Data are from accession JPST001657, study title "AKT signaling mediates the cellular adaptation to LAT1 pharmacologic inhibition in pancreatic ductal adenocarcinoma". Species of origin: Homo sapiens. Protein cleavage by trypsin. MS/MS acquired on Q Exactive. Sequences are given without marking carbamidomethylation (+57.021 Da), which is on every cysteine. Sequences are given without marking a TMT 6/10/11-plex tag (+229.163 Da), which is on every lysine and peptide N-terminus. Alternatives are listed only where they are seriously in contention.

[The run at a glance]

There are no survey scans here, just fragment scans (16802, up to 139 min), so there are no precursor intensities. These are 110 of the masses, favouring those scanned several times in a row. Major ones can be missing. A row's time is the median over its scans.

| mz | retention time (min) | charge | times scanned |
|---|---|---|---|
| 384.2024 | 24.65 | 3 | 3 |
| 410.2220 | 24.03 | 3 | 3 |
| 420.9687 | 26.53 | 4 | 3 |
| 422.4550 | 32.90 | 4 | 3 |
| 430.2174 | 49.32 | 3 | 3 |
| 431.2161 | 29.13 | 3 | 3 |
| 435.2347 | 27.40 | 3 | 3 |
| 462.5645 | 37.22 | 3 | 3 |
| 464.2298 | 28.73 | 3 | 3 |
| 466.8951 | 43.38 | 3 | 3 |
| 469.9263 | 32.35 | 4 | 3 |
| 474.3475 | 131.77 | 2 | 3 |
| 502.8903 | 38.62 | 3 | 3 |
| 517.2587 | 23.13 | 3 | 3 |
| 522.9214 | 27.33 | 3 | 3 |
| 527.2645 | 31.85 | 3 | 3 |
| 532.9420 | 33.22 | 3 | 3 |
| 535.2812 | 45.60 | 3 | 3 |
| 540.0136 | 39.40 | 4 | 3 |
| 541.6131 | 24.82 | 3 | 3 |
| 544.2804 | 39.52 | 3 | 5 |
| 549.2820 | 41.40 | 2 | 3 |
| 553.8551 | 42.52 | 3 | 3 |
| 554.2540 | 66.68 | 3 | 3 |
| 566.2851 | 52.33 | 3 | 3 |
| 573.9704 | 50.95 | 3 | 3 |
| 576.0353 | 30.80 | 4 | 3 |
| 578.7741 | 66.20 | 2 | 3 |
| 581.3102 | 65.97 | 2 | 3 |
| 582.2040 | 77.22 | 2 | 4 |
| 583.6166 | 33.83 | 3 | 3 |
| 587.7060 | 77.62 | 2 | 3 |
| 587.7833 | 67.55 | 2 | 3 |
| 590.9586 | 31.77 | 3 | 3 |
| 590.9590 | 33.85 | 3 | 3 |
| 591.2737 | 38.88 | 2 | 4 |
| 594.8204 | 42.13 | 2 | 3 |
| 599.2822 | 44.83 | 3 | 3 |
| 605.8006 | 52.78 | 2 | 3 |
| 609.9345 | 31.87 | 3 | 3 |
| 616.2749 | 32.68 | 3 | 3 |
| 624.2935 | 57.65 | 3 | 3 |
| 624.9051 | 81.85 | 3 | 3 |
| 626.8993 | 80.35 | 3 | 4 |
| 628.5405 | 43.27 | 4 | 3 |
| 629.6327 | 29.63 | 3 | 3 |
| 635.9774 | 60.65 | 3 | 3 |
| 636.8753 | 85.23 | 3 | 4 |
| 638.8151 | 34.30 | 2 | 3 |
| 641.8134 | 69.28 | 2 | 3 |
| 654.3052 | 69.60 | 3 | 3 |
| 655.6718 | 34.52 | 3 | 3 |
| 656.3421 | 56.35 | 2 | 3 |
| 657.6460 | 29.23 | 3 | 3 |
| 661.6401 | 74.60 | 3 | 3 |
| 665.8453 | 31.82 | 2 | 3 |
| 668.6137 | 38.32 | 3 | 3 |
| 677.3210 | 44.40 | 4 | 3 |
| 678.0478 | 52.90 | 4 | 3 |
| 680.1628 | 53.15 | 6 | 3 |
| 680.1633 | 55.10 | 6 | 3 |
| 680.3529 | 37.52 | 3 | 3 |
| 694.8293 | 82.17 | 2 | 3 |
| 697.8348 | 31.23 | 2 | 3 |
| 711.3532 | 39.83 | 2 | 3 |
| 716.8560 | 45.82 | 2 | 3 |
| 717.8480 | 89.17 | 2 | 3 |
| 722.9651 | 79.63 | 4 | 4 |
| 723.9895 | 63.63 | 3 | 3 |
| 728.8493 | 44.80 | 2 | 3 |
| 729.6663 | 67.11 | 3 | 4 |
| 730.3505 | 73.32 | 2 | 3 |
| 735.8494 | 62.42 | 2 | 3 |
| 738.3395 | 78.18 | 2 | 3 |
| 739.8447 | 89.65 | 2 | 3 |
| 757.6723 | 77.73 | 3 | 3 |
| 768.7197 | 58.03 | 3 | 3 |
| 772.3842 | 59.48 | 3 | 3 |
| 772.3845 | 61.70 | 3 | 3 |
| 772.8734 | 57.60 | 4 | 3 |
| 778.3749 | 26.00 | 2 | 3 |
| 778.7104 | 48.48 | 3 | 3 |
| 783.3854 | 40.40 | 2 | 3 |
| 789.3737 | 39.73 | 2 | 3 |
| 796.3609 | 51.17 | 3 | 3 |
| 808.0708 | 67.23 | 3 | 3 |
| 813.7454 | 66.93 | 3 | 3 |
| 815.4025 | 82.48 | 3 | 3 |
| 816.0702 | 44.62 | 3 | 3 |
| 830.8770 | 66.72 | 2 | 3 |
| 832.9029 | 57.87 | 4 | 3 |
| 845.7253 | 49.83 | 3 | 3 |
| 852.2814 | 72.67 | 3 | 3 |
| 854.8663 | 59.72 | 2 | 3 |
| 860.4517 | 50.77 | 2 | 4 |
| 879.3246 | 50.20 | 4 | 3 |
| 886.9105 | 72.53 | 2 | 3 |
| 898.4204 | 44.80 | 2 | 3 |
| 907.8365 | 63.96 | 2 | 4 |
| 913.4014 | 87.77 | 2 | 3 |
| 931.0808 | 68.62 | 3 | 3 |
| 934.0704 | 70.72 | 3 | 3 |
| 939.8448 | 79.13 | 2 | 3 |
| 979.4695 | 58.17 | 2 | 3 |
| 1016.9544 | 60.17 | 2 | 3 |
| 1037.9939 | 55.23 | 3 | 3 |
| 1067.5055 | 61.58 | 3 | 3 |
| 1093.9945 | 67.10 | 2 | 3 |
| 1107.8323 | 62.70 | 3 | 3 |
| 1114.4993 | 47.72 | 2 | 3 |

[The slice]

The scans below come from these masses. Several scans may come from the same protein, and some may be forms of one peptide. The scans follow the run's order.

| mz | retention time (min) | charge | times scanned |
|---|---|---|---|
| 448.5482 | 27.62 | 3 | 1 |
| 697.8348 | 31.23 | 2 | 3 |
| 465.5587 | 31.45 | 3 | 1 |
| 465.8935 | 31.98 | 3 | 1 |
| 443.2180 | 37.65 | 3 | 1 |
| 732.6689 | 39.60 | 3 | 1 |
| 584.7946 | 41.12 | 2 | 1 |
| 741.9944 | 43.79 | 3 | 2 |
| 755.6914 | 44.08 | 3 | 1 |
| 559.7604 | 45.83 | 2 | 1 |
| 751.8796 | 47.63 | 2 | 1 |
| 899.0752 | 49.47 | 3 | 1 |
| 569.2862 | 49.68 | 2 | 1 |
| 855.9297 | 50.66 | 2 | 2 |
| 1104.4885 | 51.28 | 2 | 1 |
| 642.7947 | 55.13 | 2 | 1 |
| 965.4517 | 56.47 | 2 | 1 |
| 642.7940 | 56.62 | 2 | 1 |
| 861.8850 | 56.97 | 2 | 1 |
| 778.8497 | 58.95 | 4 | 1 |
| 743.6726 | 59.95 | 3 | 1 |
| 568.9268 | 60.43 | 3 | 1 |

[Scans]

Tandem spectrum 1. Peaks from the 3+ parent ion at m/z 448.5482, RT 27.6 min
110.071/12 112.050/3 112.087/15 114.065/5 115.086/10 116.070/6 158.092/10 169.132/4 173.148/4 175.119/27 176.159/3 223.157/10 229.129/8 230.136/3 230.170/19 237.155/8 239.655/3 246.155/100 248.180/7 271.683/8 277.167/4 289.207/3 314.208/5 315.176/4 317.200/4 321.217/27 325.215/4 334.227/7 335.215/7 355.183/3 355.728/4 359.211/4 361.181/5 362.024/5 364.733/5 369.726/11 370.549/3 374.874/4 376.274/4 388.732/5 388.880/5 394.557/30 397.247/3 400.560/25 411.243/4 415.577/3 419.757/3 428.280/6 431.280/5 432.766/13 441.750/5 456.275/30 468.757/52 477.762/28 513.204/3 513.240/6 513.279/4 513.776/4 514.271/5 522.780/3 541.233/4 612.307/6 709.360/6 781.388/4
Top candidate: SRPVS[+79.9663]M[+15.9949]DAR
Reliability: 0.99
Fragment matches:
112.087  immonium R-NH3
158.092  y1-NH3+
175.119  y1+
229.129  y2-NH3+
230.170  whole tag
237.155  b2++
246.155  y2+
277.167  b3-NH3++
289.207  a1+
317.200  b1+
335.215  b4++
361.181  y3+
369.726  b5-H3PO4++
456.275  b2-NH3+
541.233  b7-NH3++

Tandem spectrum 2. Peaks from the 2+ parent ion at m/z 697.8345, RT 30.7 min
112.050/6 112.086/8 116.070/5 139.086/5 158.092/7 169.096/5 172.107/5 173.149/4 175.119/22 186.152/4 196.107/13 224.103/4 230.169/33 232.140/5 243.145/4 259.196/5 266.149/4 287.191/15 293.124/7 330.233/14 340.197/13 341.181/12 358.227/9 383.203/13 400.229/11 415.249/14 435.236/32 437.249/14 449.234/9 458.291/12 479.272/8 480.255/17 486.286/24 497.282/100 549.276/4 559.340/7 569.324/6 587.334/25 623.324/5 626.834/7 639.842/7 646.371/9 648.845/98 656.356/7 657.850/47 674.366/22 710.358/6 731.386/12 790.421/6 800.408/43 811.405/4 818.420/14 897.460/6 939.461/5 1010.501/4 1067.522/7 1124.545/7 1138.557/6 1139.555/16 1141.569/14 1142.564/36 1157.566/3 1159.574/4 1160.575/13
Top candidate: GAGATSGS[+79.9663]PPAGR
Reliability: 0.99
Fragment matches:
112.086  immonium R-NH3
158.092  y1-NH3+
169.096  internal-PA
175.119  y1+
230.169  whole tag
232.140  y2+
259.196  a1+
266.149  internal-PPA
287.191  b1+
330.233  a2+
358.227  b2+
383.203  y4-NH3+
400.229  y4+
415.249  b3+
458.291  a4+
480.255  y5-NH3+
486.286  b4+
497.282  y5+
559.340  a5+
569.324  b5-H2O+
587.334  b5+
623.324  y7-H3PO4+
646.371  a6+
648.845  prec-H3PO4++
656.356  b6-H2O+
674.366  b6+
710.358  y8-H3PO4+
731.386  b7+
800.408  b8-H3PO4+
811.405  y9-H3PO4+
897.460  b9-H3PO4+
939.461  y11-H3PO4+
1010.501  y12-H3PO4+

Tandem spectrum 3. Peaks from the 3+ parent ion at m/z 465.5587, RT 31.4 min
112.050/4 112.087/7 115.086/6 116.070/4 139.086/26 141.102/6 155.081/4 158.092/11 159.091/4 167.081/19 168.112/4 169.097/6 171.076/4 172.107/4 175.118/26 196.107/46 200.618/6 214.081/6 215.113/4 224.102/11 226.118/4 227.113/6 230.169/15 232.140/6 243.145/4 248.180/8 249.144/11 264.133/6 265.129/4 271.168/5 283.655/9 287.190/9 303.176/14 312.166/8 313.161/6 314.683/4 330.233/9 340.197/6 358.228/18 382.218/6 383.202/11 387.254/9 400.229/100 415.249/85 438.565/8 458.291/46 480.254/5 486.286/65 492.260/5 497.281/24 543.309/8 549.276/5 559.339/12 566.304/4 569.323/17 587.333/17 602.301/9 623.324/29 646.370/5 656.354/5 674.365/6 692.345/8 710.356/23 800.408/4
Same neutral mass as scan 2, at another charge. Recurring here: that scan's b3+, b4+, b5+, b6+, y1+, y2+, y4+ and y5+.
Top candidate: GAGATSGS[+79.9663]PPAGR
Reliability: 0.99
Fragment matches:
112.087  immonium R-NH3
141.102  internal-PA-CO
158.092  y1-NH3+
169.097  internal-PA
175.118  y1+
200.618  y4++
215.113  y2-NH3+
226.118  internal-PAG
230.169  whole tag
232.140  y2+
249.144  y5++
283.655  y6-H3PO4++
287.190  b1+
303.176  y3+
312.166  y7-H3PO4++
330.233  a2+
358.228  b2+
382.218  y4-H2O+
383.202  y4-NH3+
387.254  a3+
400.229  y4+
415.249  b3+
458.291  a4+
480.254  y5-NH3+
486.286  b4+
497.281  y5+
559.339  a5+
566.304  y6-H3PO4+
569.323  b5-H2O+
587.333  b5+
623.324  y7-H3PO4+
646.370  a6+
656.354  b6-H2O+
674.365  b6+
710.356  y8-H3PO4+
800.408  b8-H3PO4+

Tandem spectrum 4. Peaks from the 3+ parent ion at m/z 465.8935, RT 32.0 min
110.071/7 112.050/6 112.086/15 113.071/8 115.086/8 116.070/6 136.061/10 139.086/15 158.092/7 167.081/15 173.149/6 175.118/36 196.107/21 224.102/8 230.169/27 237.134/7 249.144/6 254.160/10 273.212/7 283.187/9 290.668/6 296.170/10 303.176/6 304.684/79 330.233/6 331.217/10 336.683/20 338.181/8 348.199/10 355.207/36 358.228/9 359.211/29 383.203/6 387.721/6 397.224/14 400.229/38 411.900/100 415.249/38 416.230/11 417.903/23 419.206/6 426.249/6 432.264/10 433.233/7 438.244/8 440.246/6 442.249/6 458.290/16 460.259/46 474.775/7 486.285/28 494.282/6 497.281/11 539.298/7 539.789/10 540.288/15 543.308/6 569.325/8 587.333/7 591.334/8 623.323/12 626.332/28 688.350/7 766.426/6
Top candidate: GAGATSGS[+79.9663]PPAGR at M+1
Reliability: 0.85
Lower-ranked matches: GAGATS[+79.9663]GSPPAGR at M+1 [0.05]
Positional isomers that this scan does not fully resolve.
Fragment matches (top candidate):
112.086  immonium R-NH3
158.092  y1-NH3+
175.118  y1+
230.169  whole tag
249.144  y5++
303.176  y3+
330.233  a2+
358.228  b2+
383.203  y4-NH3+
400.229  y4+
415.249  b3+
458.290  a4+
486.285  b4+
497.281  y5+
569.325  b5-H2O+
587.333  b5+
623.323  y7-H3PO4+

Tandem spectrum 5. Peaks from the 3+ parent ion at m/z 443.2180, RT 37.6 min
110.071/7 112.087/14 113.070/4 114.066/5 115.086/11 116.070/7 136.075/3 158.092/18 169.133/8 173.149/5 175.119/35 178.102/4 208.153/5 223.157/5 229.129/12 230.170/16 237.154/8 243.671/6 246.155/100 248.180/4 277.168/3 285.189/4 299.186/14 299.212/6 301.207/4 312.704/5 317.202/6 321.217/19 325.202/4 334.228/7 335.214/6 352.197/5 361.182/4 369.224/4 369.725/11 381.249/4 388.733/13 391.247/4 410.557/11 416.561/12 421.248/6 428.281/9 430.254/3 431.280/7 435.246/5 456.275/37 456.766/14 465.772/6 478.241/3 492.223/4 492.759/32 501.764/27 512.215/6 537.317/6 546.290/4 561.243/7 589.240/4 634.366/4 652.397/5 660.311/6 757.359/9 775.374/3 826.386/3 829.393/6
Compared with scan 1, this peptide measures about 15.99 Da lighter. Shared peaks include scan 1's b1+, b2++, b4++, y1+, y2+ and y3+.
Top candidate: SRPVS[+79.9663]MDAR
Reliability: 0.99
Fragment matches:
112.087  immonium R-NH3
158.092  y1-NH3+
175.119  y1+
229.129  y2-NH3+
230.170  whole tag
237.154  b2++
246.155  y2+
277.168  b3-NH3++
317.202  b1+
335.214  b4++
361.182  y3+
369.725  b5-H3PO4++
410.557  prec-H3PO4+++
435.246  b6-H3PO4++
456.275  b2-NH3+
492.223  y4+
492.759  b7-H3PO4++
561.243  y5-H3PO4+
652.397  b4-NH3+
660.311  y6-H3PO4+
757.359  y7-H3PO4+

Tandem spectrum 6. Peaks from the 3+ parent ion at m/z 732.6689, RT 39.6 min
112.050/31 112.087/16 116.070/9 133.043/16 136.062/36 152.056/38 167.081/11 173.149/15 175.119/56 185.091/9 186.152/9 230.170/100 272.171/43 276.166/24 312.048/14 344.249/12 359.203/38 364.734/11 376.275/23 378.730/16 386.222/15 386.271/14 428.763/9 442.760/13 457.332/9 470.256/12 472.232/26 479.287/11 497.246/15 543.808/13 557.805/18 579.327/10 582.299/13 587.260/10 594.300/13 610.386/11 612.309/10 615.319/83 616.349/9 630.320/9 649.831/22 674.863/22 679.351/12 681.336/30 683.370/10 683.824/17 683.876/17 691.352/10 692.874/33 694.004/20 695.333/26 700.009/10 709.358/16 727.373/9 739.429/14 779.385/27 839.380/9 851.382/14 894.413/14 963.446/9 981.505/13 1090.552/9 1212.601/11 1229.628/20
Top candidate: IRQEQTEDCPPSS[+79.9663]PSR
Reliability: 0.90
Lower-ranked matches: IRQEQTEDCPPS[+79.9663]SPSR [0.10]
Positional isomers that this scan does not fully resolve.
Fragment matches (top candidate):
112.087  immonium R-NH3
133.043  immonium C(cam)
175.119  y1+
230.170  whole tag
359.203  y3+
378.730  b4++
442.760  b5++
557.805  b7++
610.386  b3-NH3+
612.309  y6-H3PO4+
615.319  b8++
695.333  b9++
700.009  prec-H3PO4+++
709.358  y7-H3PO4+
739.429  b4-NH3+
1212.601  b8-NH3+
1229.628  b8+

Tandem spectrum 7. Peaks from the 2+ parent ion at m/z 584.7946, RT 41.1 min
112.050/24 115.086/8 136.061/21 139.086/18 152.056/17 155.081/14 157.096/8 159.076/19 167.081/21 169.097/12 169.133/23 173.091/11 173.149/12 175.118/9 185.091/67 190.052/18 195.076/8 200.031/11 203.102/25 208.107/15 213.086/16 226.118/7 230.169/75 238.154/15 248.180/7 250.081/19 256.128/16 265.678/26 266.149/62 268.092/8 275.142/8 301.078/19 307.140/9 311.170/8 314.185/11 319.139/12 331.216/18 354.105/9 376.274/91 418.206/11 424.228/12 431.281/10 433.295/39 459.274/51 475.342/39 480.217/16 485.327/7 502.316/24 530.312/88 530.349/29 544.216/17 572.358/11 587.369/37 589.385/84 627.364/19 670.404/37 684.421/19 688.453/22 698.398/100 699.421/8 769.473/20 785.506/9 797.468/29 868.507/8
Top candidate: TQAPAVATT[+79.9663]
Reliability: 0.80
Lower-ranked matches: TQAPAVAT[+79.9663]T [0.20]
Positional isomers that this scan does not fully resolve.
Fragment matches (top candidate):
200.031  y1+
203.102  y2-H3PO4+
230.169  whole tag
301.078  y2+
331.216  b1+
354.105  y3-H2O+
431.281  a2+
459.274  b2+
502.316  a3+
530.312  b3+
627.364  b4+
670.404  a5+
698.398  b5+
769.473  a6+
797.468  b6+
868.507  b7+

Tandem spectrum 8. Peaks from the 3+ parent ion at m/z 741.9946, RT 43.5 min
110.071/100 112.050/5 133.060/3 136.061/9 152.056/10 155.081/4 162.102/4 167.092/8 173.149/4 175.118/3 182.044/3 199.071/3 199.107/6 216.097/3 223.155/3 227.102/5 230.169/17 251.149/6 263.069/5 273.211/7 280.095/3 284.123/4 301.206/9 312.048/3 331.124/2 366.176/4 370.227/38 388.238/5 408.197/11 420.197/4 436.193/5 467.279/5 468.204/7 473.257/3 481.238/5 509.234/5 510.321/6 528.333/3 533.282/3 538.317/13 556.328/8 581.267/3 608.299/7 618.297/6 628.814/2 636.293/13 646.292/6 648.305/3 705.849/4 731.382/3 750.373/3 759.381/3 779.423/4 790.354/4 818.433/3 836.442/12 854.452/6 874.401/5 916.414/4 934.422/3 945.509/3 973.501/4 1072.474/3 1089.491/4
Top candidate: AS[+79.9663]PAPGSGHPEGPGAHLDM[+15.9949]N
Reliability: 0.99
Fragment matches:
110.071  immonium H
133.060  y1+
155.081  internal-PG
199.107  internal-PE-CO
216.097  y2-CH4SO+
223.155  internal-HL-CO
227.102  internal-PE
230.169  whole tag
251.149  internal-HL
263.069  y2-NH3+
273.211  a1+
280.095  y2+
284.123  internal-PEG
301.206  b1+
331.124  y3-CH4SO+
366.176  internal-HLD
370.227  b2-H3PO4+
436.193  internal-PGSGH
467.279  b3-H3PO4+
468.204  b2+
509.234  internal-PEGPGA
538.317  b4-H3PO4+
581.267  y5-CH4SO+
608.299  a4+
628.814  b12-H3PO4++
636.293  b4+
705.849  b14-H3PO4++
779.423  b7-H3PO4+
790.354  b15++
836.442  b8-H3PO4+
916.414  b8-H2O+
934.422  b8+
973.501  b9-H3PO4+
1089.491  y11-CH4SO+

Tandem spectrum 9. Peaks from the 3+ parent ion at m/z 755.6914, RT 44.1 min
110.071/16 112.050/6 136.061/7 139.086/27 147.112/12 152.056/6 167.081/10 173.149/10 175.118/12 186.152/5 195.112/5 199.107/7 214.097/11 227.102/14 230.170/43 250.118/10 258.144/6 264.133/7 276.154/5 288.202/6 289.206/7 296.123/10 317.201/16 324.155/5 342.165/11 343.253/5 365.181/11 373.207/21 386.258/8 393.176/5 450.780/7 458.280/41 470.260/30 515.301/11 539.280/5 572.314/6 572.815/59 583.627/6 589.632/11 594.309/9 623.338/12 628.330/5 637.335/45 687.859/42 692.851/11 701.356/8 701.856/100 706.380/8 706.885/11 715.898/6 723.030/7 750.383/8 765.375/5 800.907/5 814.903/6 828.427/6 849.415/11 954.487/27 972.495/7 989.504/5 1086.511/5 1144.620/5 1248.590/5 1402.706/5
Top candidate: no confident match

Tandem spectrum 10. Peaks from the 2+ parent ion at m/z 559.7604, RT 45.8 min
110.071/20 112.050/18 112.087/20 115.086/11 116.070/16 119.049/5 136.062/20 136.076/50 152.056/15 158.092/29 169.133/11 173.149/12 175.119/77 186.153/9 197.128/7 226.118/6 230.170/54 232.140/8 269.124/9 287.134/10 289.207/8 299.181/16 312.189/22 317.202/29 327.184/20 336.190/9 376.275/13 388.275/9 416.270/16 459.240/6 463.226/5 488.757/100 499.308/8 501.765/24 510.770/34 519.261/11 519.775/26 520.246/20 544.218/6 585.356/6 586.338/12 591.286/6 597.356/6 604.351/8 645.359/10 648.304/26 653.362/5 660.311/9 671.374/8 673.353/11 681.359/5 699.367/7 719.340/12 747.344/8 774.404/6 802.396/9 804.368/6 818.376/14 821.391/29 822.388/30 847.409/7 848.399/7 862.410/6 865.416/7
Top candidate: SVT[+79.9663]SMER
Reliability: 0.45
Lower-ranked matches: SVTS[+79.9663]MER [0.20]
Positional isomers that this scan does not fully resolve.
Fragment matches (top candidate):
112.087  immonium R-NH3
158.092  y1-NH3+
175.119  y1+
230.170  whole tag
287.134  y2-NH3+
289.207  a1+
317.202  b1+
388.275  a2+
416.270  b2+
499.308  b3-H3PO4+
510.770  prec-H3PO4++
586.338  b4-H3PO4+

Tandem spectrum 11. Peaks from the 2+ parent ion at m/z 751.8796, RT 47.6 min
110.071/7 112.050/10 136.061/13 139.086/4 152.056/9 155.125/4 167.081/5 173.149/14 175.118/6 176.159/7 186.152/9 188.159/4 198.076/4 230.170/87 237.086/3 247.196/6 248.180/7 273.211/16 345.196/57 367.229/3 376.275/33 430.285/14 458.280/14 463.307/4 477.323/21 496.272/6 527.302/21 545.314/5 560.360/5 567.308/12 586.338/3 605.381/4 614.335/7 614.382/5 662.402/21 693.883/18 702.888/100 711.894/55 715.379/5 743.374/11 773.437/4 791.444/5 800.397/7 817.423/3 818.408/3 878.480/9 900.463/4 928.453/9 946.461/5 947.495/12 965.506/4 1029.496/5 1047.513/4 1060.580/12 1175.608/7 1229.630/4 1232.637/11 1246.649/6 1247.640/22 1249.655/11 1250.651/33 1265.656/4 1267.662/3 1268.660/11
Top candidate: DLS[+79.9663]SEGQTK
Reliability: 0.60
Lower-ranked matches: DLSS[+79.9663]EGQTK [0.35]
Positional isomers that this scan does not fully resolve.
Fragment matches (top candidate):
230.170  whole tag
345.196  b1+
376.275  y1+
430.285  a2+
458.280  b2+
477.323  y2+
527.302  b3-H3PO4+
605.381  y3+
614.335  b4-H3PO4+
662.402  y4+
702.888  prec-H3PO4++
773.437  y5-H2O+
791.444  y5+
800.397  b6-H3PO4+
878.480  y6+
928.453  b7-H3PO4+
947.495  y7-H3PO4+
1029.496  b8-H3PO4+
1060.580  y8-H3PO4+

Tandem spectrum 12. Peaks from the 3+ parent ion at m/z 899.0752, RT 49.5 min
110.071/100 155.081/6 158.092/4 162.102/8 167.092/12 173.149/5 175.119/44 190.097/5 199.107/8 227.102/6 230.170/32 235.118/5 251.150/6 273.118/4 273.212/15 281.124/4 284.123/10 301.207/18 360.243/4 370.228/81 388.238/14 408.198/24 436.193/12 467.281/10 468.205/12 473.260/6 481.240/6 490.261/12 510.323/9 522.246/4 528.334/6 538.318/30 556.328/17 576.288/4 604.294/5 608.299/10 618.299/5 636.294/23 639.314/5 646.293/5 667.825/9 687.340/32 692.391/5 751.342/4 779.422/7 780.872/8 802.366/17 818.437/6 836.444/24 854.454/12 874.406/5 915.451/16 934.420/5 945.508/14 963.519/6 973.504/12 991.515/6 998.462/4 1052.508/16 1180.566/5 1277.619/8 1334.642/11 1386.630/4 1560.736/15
Compared with scan 8, the neutral mass is about 471.24 Da heavier. Shared peaks include scan 8's b1+, b2+, b4+ and b8+. Moved by the same mass: that scan's y2+ to 751.342 (y6+ here).
Top candidate: AS[+79.9663]PAPGSGHPEGPGAHLDM[+15.9949]NSLDR
Reliability: 0.99
Fragment matches:
110.071  immonium H
155.081  internal-PG
158.092  y1-NH3+
175.119  y1+
199.107  internal-PE-CO
227.102  internal-PE
230.170  whole tag
235.118  internal-HP
251.150  internal-HL
273.118  y2-NH3+
273.212  a1+
284.123  internal-PEG
301.207  b1+
370.228  b2-H3PO4+
436.193  internal-PGSGH
467.281  b3-H3PO4+
468.205  b2+
490.261  y4+
538.318  b4-H3PO4+
608.299  a4+
636.294  b4+
687.340  y6-CH4SO+
692.391  b6-H3PO4+
751.342  y6+
779.422  b7-H3PO4+
802.366  y7-CH4SO+
836.444  b8-H3PO4+
915.451  y8-CH4SO+
934.420  b8+
973.504  b9-H3PO4+
1052.508  y9-CH4SO+
1180.566  y11-CH4SO+
1277.619  y12-CH4SO+
1334.642  y13-CH4SO+
1560.736  y15-CH4SO+

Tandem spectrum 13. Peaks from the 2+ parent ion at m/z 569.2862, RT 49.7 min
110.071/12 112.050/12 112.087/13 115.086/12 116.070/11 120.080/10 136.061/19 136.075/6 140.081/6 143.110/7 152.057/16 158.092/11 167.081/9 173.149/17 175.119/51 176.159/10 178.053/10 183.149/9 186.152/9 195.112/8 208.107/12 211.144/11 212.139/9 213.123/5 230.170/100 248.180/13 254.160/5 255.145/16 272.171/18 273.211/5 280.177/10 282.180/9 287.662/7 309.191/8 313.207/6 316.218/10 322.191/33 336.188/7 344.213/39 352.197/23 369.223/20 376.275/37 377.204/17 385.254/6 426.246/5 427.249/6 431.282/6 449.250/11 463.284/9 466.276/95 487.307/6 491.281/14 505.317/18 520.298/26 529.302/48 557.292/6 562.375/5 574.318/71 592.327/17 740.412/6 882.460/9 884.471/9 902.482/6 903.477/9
Top candidate: NFT[+79.9663]PPPR
Reliability: 0.99
Fragment matches:
112.087  immonium R-NH3
120.080  immonium F
158.092  y1-NH3+
175.119  y1+
230.170  whole tag
254.160  y2-H2O+
255.145  y2-NH3+
272.171  y2+
316.218  a1+
344.213  b1+
352.197  y3-NH3+
369.223  y3+
449.250  y4-NH3+
463.284  a2+
466.276  y4+
491.281  b2+
520.298  prec-H3PO4++
574.318  b3-H3PO4+

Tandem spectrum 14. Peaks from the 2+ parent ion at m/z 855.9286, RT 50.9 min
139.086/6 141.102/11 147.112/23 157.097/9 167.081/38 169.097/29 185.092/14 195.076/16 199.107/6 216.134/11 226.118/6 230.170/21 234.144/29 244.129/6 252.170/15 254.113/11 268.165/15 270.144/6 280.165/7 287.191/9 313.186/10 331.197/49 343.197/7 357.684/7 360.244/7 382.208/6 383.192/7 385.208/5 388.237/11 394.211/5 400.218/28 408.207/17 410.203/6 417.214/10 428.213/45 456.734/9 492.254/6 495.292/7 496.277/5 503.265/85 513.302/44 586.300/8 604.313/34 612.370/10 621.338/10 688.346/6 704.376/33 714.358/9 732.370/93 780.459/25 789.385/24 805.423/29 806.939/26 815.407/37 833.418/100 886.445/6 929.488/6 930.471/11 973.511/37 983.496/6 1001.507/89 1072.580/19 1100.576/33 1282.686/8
Top candidate: unknown

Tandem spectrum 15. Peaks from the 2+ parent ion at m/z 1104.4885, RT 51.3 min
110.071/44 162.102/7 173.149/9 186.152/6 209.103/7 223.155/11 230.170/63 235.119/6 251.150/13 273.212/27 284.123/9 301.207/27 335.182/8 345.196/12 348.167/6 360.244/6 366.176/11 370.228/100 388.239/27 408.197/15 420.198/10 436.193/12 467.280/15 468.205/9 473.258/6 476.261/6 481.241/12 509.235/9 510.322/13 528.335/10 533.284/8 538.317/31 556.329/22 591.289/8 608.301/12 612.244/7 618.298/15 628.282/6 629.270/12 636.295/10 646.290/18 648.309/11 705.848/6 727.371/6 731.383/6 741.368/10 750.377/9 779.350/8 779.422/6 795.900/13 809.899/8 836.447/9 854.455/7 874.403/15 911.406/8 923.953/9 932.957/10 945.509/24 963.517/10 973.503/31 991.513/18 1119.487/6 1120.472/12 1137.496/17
Against scan 8, this peptide measures about 16.00 Da lighter. Shared peaks include scan 8's b1+, b2+ and b4+.
Top candidate: AS[+79.9663]PAPGSGHPEGPGAHLDMN
Reliability: 0.98
Fragment matches:
110.071  immonium H
209.103  internal-AH
223.155  internal-HL-CO
230.170  whole tag
235.119  internal-HP
251.150  internal-HL
273.212  a1+
284.123  internal-PEG
301.207  b1+
366.176  internal-HLD
370.228  b2-H3PO4+
436.193  internal-PGSGH
467.280  b3-H3PO4+
468.205  b2+
476.261  internal-PGAHL
509.235  internal-PEGPGA
538.317  b4-H3PO4+
591.289  internal-PGAHLD
608.301  a4+
612.244  y5-NH3+
629.270  y5+
636.295  b4+
705.848  b14-H3PO4++
741.368  b15-H3PO4++
779.422  b7-H3PO4+
809.899  b16-H3PO4++
836.447  b8-H3PO4+
911.406  y9+
923.953  b18-H3PO4++
973.503  b9-H3PO4+
1119.487  y11-H2O+
1120.472  y11-NH3+
1137.496  y11+

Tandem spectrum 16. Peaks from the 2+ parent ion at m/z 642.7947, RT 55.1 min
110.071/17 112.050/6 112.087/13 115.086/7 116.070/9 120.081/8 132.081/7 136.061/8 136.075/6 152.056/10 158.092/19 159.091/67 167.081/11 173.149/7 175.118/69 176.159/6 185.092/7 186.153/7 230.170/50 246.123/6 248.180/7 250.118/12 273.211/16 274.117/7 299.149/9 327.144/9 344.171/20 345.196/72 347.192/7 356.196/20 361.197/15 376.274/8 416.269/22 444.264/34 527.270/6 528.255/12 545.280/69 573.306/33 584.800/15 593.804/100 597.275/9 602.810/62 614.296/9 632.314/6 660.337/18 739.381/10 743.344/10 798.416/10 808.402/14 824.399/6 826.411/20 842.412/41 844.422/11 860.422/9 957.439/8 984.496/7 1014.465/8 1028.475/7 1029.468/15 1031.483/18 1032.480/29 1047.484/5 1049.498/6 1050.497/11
Top candidate: DVES[+79.9663]PSWR
Reliability: 0.95
Lower-ranked matches: DVESPS[+79.9663]WR [0.05]
Positional isomers that this scan does not fully resolve.
Fragment matches (top candidate):
112.087  immonium R-NH3
158.092  y1-NH3+
159.091  immonium W
167.081  internal-PS-H2O
175.118  y1+
185.092  internal-PS
230.170  whole tag
246.123  internal-SW-CO
274.117  internal-SW
344.171  y2-NH3+
345.196  b1+
361.197  y2+
416.269  a2+
444.264  b2+
527.270  y4-H2O+
528.255  y4-NH3+
545.280  y4+
573.306  b3+
593.804  prec-H3PO4++
614.296  y5-H3PO4+
739.381  b5-H3PO4+
743.344  y6-H3PO4+
826.411  b6-H3PO4+
842.412  y7-H3PO4+

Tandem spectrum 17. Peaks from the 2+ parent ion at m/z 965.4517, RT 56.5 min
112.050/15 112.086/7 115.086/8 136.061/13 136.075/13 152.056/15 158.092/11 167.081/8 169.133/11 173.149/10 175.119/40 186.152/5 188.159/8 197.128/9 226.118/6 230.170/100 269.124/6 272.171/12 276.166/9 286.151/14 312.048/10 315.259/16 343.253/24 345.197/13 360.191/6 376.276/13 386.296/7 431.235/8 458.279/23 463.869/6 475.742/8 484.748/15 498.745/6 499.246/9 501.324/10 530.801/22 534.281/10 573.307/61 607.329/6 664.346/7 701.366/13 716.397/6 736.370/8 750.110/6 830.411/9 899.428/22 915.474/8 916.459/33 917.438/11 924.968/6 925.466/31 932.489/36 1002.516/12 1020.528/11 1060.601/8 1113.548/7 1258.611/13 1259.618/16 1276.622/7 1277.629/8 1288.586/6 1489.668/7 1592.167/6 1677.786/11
Top candidate: LDDQES[+79.9663]PVYAAQQR at M+1
Reliability: 0.95
Fragment matches:
112.086  immonium R-NH3
136.075  immonium Y
158.092  y1-NH3+
175.119  y1+
230.170  whole tag
286.151  y2-NH3+
315.259  a1+
343.253  b1+
360.191  internal-PVY
431.235  y3+
458.279  b2+
573.307  b3+
701.366  b4+
736.370  y6+
830.411  b5+
899.428  b6-H3PO4+
915.474  y8-NH3+
932.489  y8+
1258.611  b9-H3PO4+
1259.618  b9-H3PO4+ 13C

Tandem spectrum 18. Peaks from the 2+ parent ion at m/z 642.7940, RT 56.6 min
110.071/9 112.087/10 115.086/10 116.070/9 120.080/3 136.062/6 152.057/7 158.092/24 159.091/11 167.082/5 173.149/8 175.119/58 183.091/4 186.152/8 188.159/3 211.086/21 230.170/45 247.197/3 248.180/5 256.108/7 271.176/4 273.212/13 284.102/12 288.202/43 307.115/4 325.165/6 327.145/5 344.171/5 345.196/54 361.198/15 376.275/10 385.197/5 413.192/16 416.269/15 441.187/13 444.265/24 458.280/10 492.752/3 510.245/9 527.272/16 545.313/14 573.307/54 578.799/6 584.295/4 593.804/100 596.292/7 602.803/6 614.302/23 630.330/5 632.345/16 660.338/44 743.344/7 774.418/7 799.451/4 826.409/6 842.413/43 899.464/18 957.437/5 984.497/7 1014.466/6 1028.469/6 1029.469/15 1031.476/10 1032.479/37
Same precursor as scan 16. A modification may sit on another residue here, which would move the fragments between the two sites. Shared peaks include that scan's b1+, b2+, b3+, y1+ and y2+.
Top candidate: DVESPS[+79.9663]WR
Reliability: 0.99
Fragment matches:
112.087  immonium R-NH3
158.092  y1-NH3+
159.091  immonium W
175.119  y1+
230.170  whole tag
344.171  y2-NH3+
345.196  b1+
361.198  y2+
416.269  a2+
444.265  b2+
527.272  y4-H3PO4+
545.313  a3+
573.307  b3+
593.804  prec-H3PO4++
614.302  y5-H3PO4+
632.345  a4+
660.338  b4+
743.344  y6-H3PO4+
826.409  b6-H3PO4+
842.413  y7-H3PO4+

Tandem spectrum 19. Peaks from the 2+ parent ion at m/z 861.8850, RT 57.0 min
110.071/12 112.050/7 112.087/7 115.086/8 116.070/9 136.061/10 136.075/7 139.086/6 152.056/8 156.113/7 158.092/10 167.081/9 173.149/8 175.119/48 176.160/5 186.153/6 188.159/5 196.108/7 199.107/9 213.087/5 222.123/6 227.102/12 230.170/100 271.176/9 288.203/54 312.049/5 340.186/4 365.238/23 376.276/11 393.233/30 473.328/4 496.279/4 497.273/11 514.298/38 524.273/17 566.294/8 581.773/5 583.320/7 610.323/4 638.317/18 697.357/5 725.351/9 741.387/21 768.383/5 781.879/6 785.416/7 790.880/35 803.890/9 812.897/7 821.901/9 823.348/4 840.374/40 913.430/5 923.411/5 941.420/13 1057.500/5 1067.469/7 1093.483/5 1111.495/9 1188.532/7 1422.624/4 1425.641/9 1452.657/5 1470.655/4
Top candidate: YMNSDTTS[+79.9663]PELR
Reliability: 0.98
Fragment matches:
112.087  immonium R-NH3
136.075  immonium Y
158.092  y1-NH3+
175.119  y1+
199.107  internal-PE-CO
227.102  internal-PE
230.170  whole tag
271.176  y2-NH3+
288.203  y2+
340.186  internal-PEL
365.238  a1+
393.233  b1+
496.279  a2+
497.273  y4-NH3+
514.298  y4+
524.273  b2+
583.320  y5-H3PO4+
610.323  a3+
638.317  b3+
697.357  a4+
725.351  b4+
785.416  y7-H3PO4+
812.897  prec-H3PO4++
823.348  b5-NH3+
840.374  b5+
913.430  a6+
923.411  b6-H2O+
941.420  b6+
1111.495  b8-H3PO4+

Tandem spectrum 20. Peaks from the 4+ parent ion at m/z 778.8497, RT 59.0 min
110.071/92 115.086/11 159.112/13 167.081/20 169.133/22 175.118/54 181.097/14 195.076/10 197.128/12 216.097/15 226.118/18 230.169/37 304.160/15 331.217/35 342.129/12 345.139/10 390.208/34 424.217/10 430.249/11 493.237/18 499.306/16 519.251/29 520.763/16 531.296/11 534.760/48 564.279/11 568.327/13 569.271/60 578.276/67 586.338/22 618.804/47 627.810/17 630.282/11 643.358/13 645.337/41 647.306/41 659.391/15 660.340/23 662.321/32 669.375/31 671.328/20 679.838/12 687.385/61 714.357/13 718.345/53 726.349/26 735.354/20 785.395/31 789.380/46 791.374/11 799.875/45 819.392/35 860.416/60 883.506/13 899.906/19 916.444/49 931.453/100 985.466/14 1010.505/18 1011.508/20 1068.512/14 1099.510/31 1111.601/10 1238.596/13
Top candidate: AETEEAAHSVSQEMSVNS[+79.9663]PTAQESQR
Reliability: 0.99
Fragment matches:
110.071  immonium H
175.118  y1+
216.097  internal-SQ
230.169  whole tag
345.139  internal-SQE
390.208  y3+
430.249  b2+
493.237  y9-H3PO4++
519.251  y4+
531.296  b3+
534.760  b8++
569.271  b9-H2O++
578.276  b9++
618.804  b10-H2O++
627.810  b10++
630.282  y5-NH3+
647.306  y5+
660.340  b4+
662.321  b11-H2O++
671.328  b11++
718.345  y6+
726.349  b12-H2O++
735.354  b12++
789.380  b5+
799.875  b13++
819.392  y7+
860.416  b6+
899.906  b15-H2O++
916.444  y8+
931.453  b7+
985.466  y9-H3PO4+
1068.512  b8+
1099.510  y10-H3PO4+

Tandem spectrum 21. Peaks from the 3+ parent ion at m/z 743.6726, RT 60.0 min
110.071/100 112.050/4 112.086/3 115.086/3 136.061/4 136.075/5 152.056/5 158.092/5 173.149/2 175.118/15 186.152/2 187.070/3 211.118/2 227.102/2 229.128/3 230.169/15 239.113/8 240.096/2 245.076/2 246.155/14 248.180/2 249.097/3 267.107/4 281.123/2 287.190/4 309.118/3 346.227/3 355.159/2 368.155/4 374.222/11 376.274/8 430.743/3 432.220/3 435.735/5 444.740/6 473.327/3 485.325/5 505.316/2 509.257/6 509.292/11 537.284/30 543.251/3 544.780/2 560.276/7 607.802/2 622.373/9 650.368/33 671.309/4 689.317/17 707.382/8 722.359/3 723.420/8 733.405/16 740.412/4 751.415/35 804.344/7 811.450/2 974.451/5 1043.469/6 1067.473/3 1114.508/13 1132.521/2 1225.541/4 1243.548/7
Top candidate: GSYLTHEAS[+79.9663]GLDEQGEAR
Reliability: 0.99
Fragment matches:
110.071  immonium H
112.086  immonium R-NH3
136.075  immonium Y
158.092  y1-NH3+
175.118  y1+
187.070  internal-GE
211.118  internal-TH-CO
229.128  y2-NH3+
230.169  whole tag
239.113  internal-TH
245.076  internal-DE
246.155  y2+
249.097  internal-HE-H2O
267.107  internal-HE
287.190  b1+
346.227  a2+
368.155  internal-THE
374.222  b2+
432.220  y4+
435.735  b6-H2O++
444.740  b6++
509.257  b7++
509.292  a3+
537.284  b3+
543.251  y5-NH3+
544.780  b8++
560.276  y5+
607.802  b10-H3PO4++
622.373  a4+
650.368  b4+
671.309  y6-H2O+
689.317  y6+
723.420  a5+
733.405  b5-H2O+
751.415  b5+
804.344  y7+
974.451  y9+
1043.469  y10-H3PO4+
1114.508  y11-H3PO4+
1243.548  y12-H3PO4+

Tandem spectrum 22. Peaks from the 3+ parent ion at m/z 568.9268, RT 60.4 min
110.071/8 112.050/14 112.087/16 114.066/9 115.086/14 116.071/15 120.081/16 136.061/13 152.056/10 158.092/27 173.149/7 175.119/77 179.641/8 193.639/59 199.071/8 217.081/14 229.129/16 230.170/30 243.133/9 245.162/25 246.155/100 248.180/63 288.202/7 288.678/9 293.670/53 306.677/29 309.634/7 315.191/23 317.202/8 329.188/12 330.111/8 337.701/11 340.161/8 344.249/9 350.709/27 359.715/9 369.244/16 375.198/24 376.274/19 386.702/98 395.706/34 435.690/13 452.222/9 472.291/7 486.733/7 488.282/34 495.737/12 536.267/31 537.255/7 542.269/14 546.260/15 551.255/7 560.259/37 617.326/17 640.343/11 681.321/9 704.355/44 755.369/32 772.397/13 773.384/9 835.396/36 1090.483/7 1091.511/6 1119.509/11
Top candidate: RMS[+79.9663]ADMSEIEAR
Reliability: 0.99
Fragment matches:
112.087  immonium R-NH3
158.092  y1-NH3+
175.119  y1+
193.639  b1++
199.071  internal-SE-H2O
217.081  internal-SE
229.129  y2-NH3+
230.170  whole tag
243.133  internal-EI
246.155  y2+
293.670  b3-H3PO4++
329.188  b4-H3PO4++
375.198  y3+
386.702  b5-H3PO4++
435.690  b5++
452.222  b6-H3PO4++
488.282  y4+
495.737  b7-H3PO4++
536.267  prec-H3PO4+++
560.259  b8-H3PO4++
617.326  y5+
681.321  b10-H3PO4++
704.355  y6+
772.397  b5-H3PO4+
835.396  y7+
1090.483  y10-H3PO4+
1119.509  b8-H3PO4+

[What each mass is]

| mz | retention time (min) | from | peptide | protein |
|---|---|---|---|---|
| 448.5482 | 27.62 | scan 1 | SRPVS[+79.9663]M[+15.9949]DAR | STK10 |
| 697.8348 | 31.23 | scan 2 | GAGATSGS[+79.9663]PPAGR | MGMT |
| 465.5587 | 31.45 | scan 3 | GAGATSGS[+79.9663]PPAGR | MGMT |
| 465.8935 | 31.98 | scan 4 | GAGATSGS[+79.9663]PPAGR at M+1 (site uncertain) | MGMT |
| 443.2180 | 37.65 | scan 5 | SRPVS[+79.9663]MDAR | STK10 |
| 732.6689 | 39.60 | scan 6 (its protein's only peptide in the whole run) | IRQEQTEDCPPSS[+79.9663]PSR (site uncertain) | PSMD6 (rests on one peptide) |
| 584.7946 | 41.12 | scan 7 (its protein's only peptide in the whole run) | TQAPAVATT[+79.9663] (site uncertain) | RPS2 (rests on one peptide) |
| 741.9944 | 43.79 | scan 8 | AS[+79.9663]PAPGSGHPEGPGAHLDM[+15.9949]N | TOMM70 |
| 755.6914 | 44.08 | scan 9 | not assigned | - |
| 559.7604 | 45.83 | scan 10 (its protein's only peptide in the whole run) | SVT[+79.9663]SMER (only a guess) | FER, if the peptide is right (rests on one peptide) |
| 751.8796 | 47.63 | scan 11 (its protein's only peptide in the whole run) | DLS[+79.9663]SEGQTK (site uncertain) | CENPQ (rests on one peptide) |
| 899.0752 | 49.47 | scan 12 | AS[+79.9663]PAPGSGHPEGPGAHLDM[+15.9949]NSLDR | TOMM70 |
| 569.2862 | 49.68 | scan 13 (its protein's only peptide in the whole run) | NFT[+79.9663]PPPR | JAG2 (rests on one peptide) |
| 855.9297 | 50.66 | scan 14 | not assigned | - |
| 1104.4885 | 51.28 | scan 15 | AS[+79.9663]PAPGSGHPEGPGAHLDMN | TOMM70 |
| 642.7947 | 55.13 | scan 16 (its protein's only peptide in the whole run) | DVES[+79.9663]PSWR (site uncertain) | MYO1C (rests on one peptide) |
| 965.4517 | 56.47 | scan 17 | LDDQES[+79.9663]PVYAAQQR at M+1 | SIN3A |
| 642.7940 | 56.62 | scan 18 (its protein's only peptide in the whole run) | DVESPS[+79.9663]WR | MYO1C (rests on one peptide) |
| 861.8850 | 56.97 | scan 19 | YMNSDTTS[+79.9663]PELR | SIN3A |
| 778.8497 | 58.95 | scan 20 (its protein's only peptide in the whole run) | AETEEAAHSVSQEMSVNS[+79.9663]PTAQESQR | ZBTB40 (rests on one peptide) |
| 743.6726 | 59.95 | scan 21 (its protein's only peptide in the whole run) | GSYLTHEAS[+79.9663]GLDEQGEAR | CADM4 (rests on one peptide) |
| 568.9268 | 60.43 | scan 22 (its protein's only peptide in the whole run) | RMS[+79.9663]ADMSEIEAR | MAP3K7 (rests on one peptide) |

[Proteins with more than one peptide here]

- Scans 8, 12 and 15: 2 peptides of Mitochondrial import receptor subunit TOM70 (TOMM70, O94826). These scans cover residues 90-113 of its 608 residues.
- Scans 17 and 19: 2 peptides of Paired amphipathic helix protein Sin3a (SIN3A, Q96ST3). These scans cover residues 5-18 and 1105-1116 of its 1273 residues.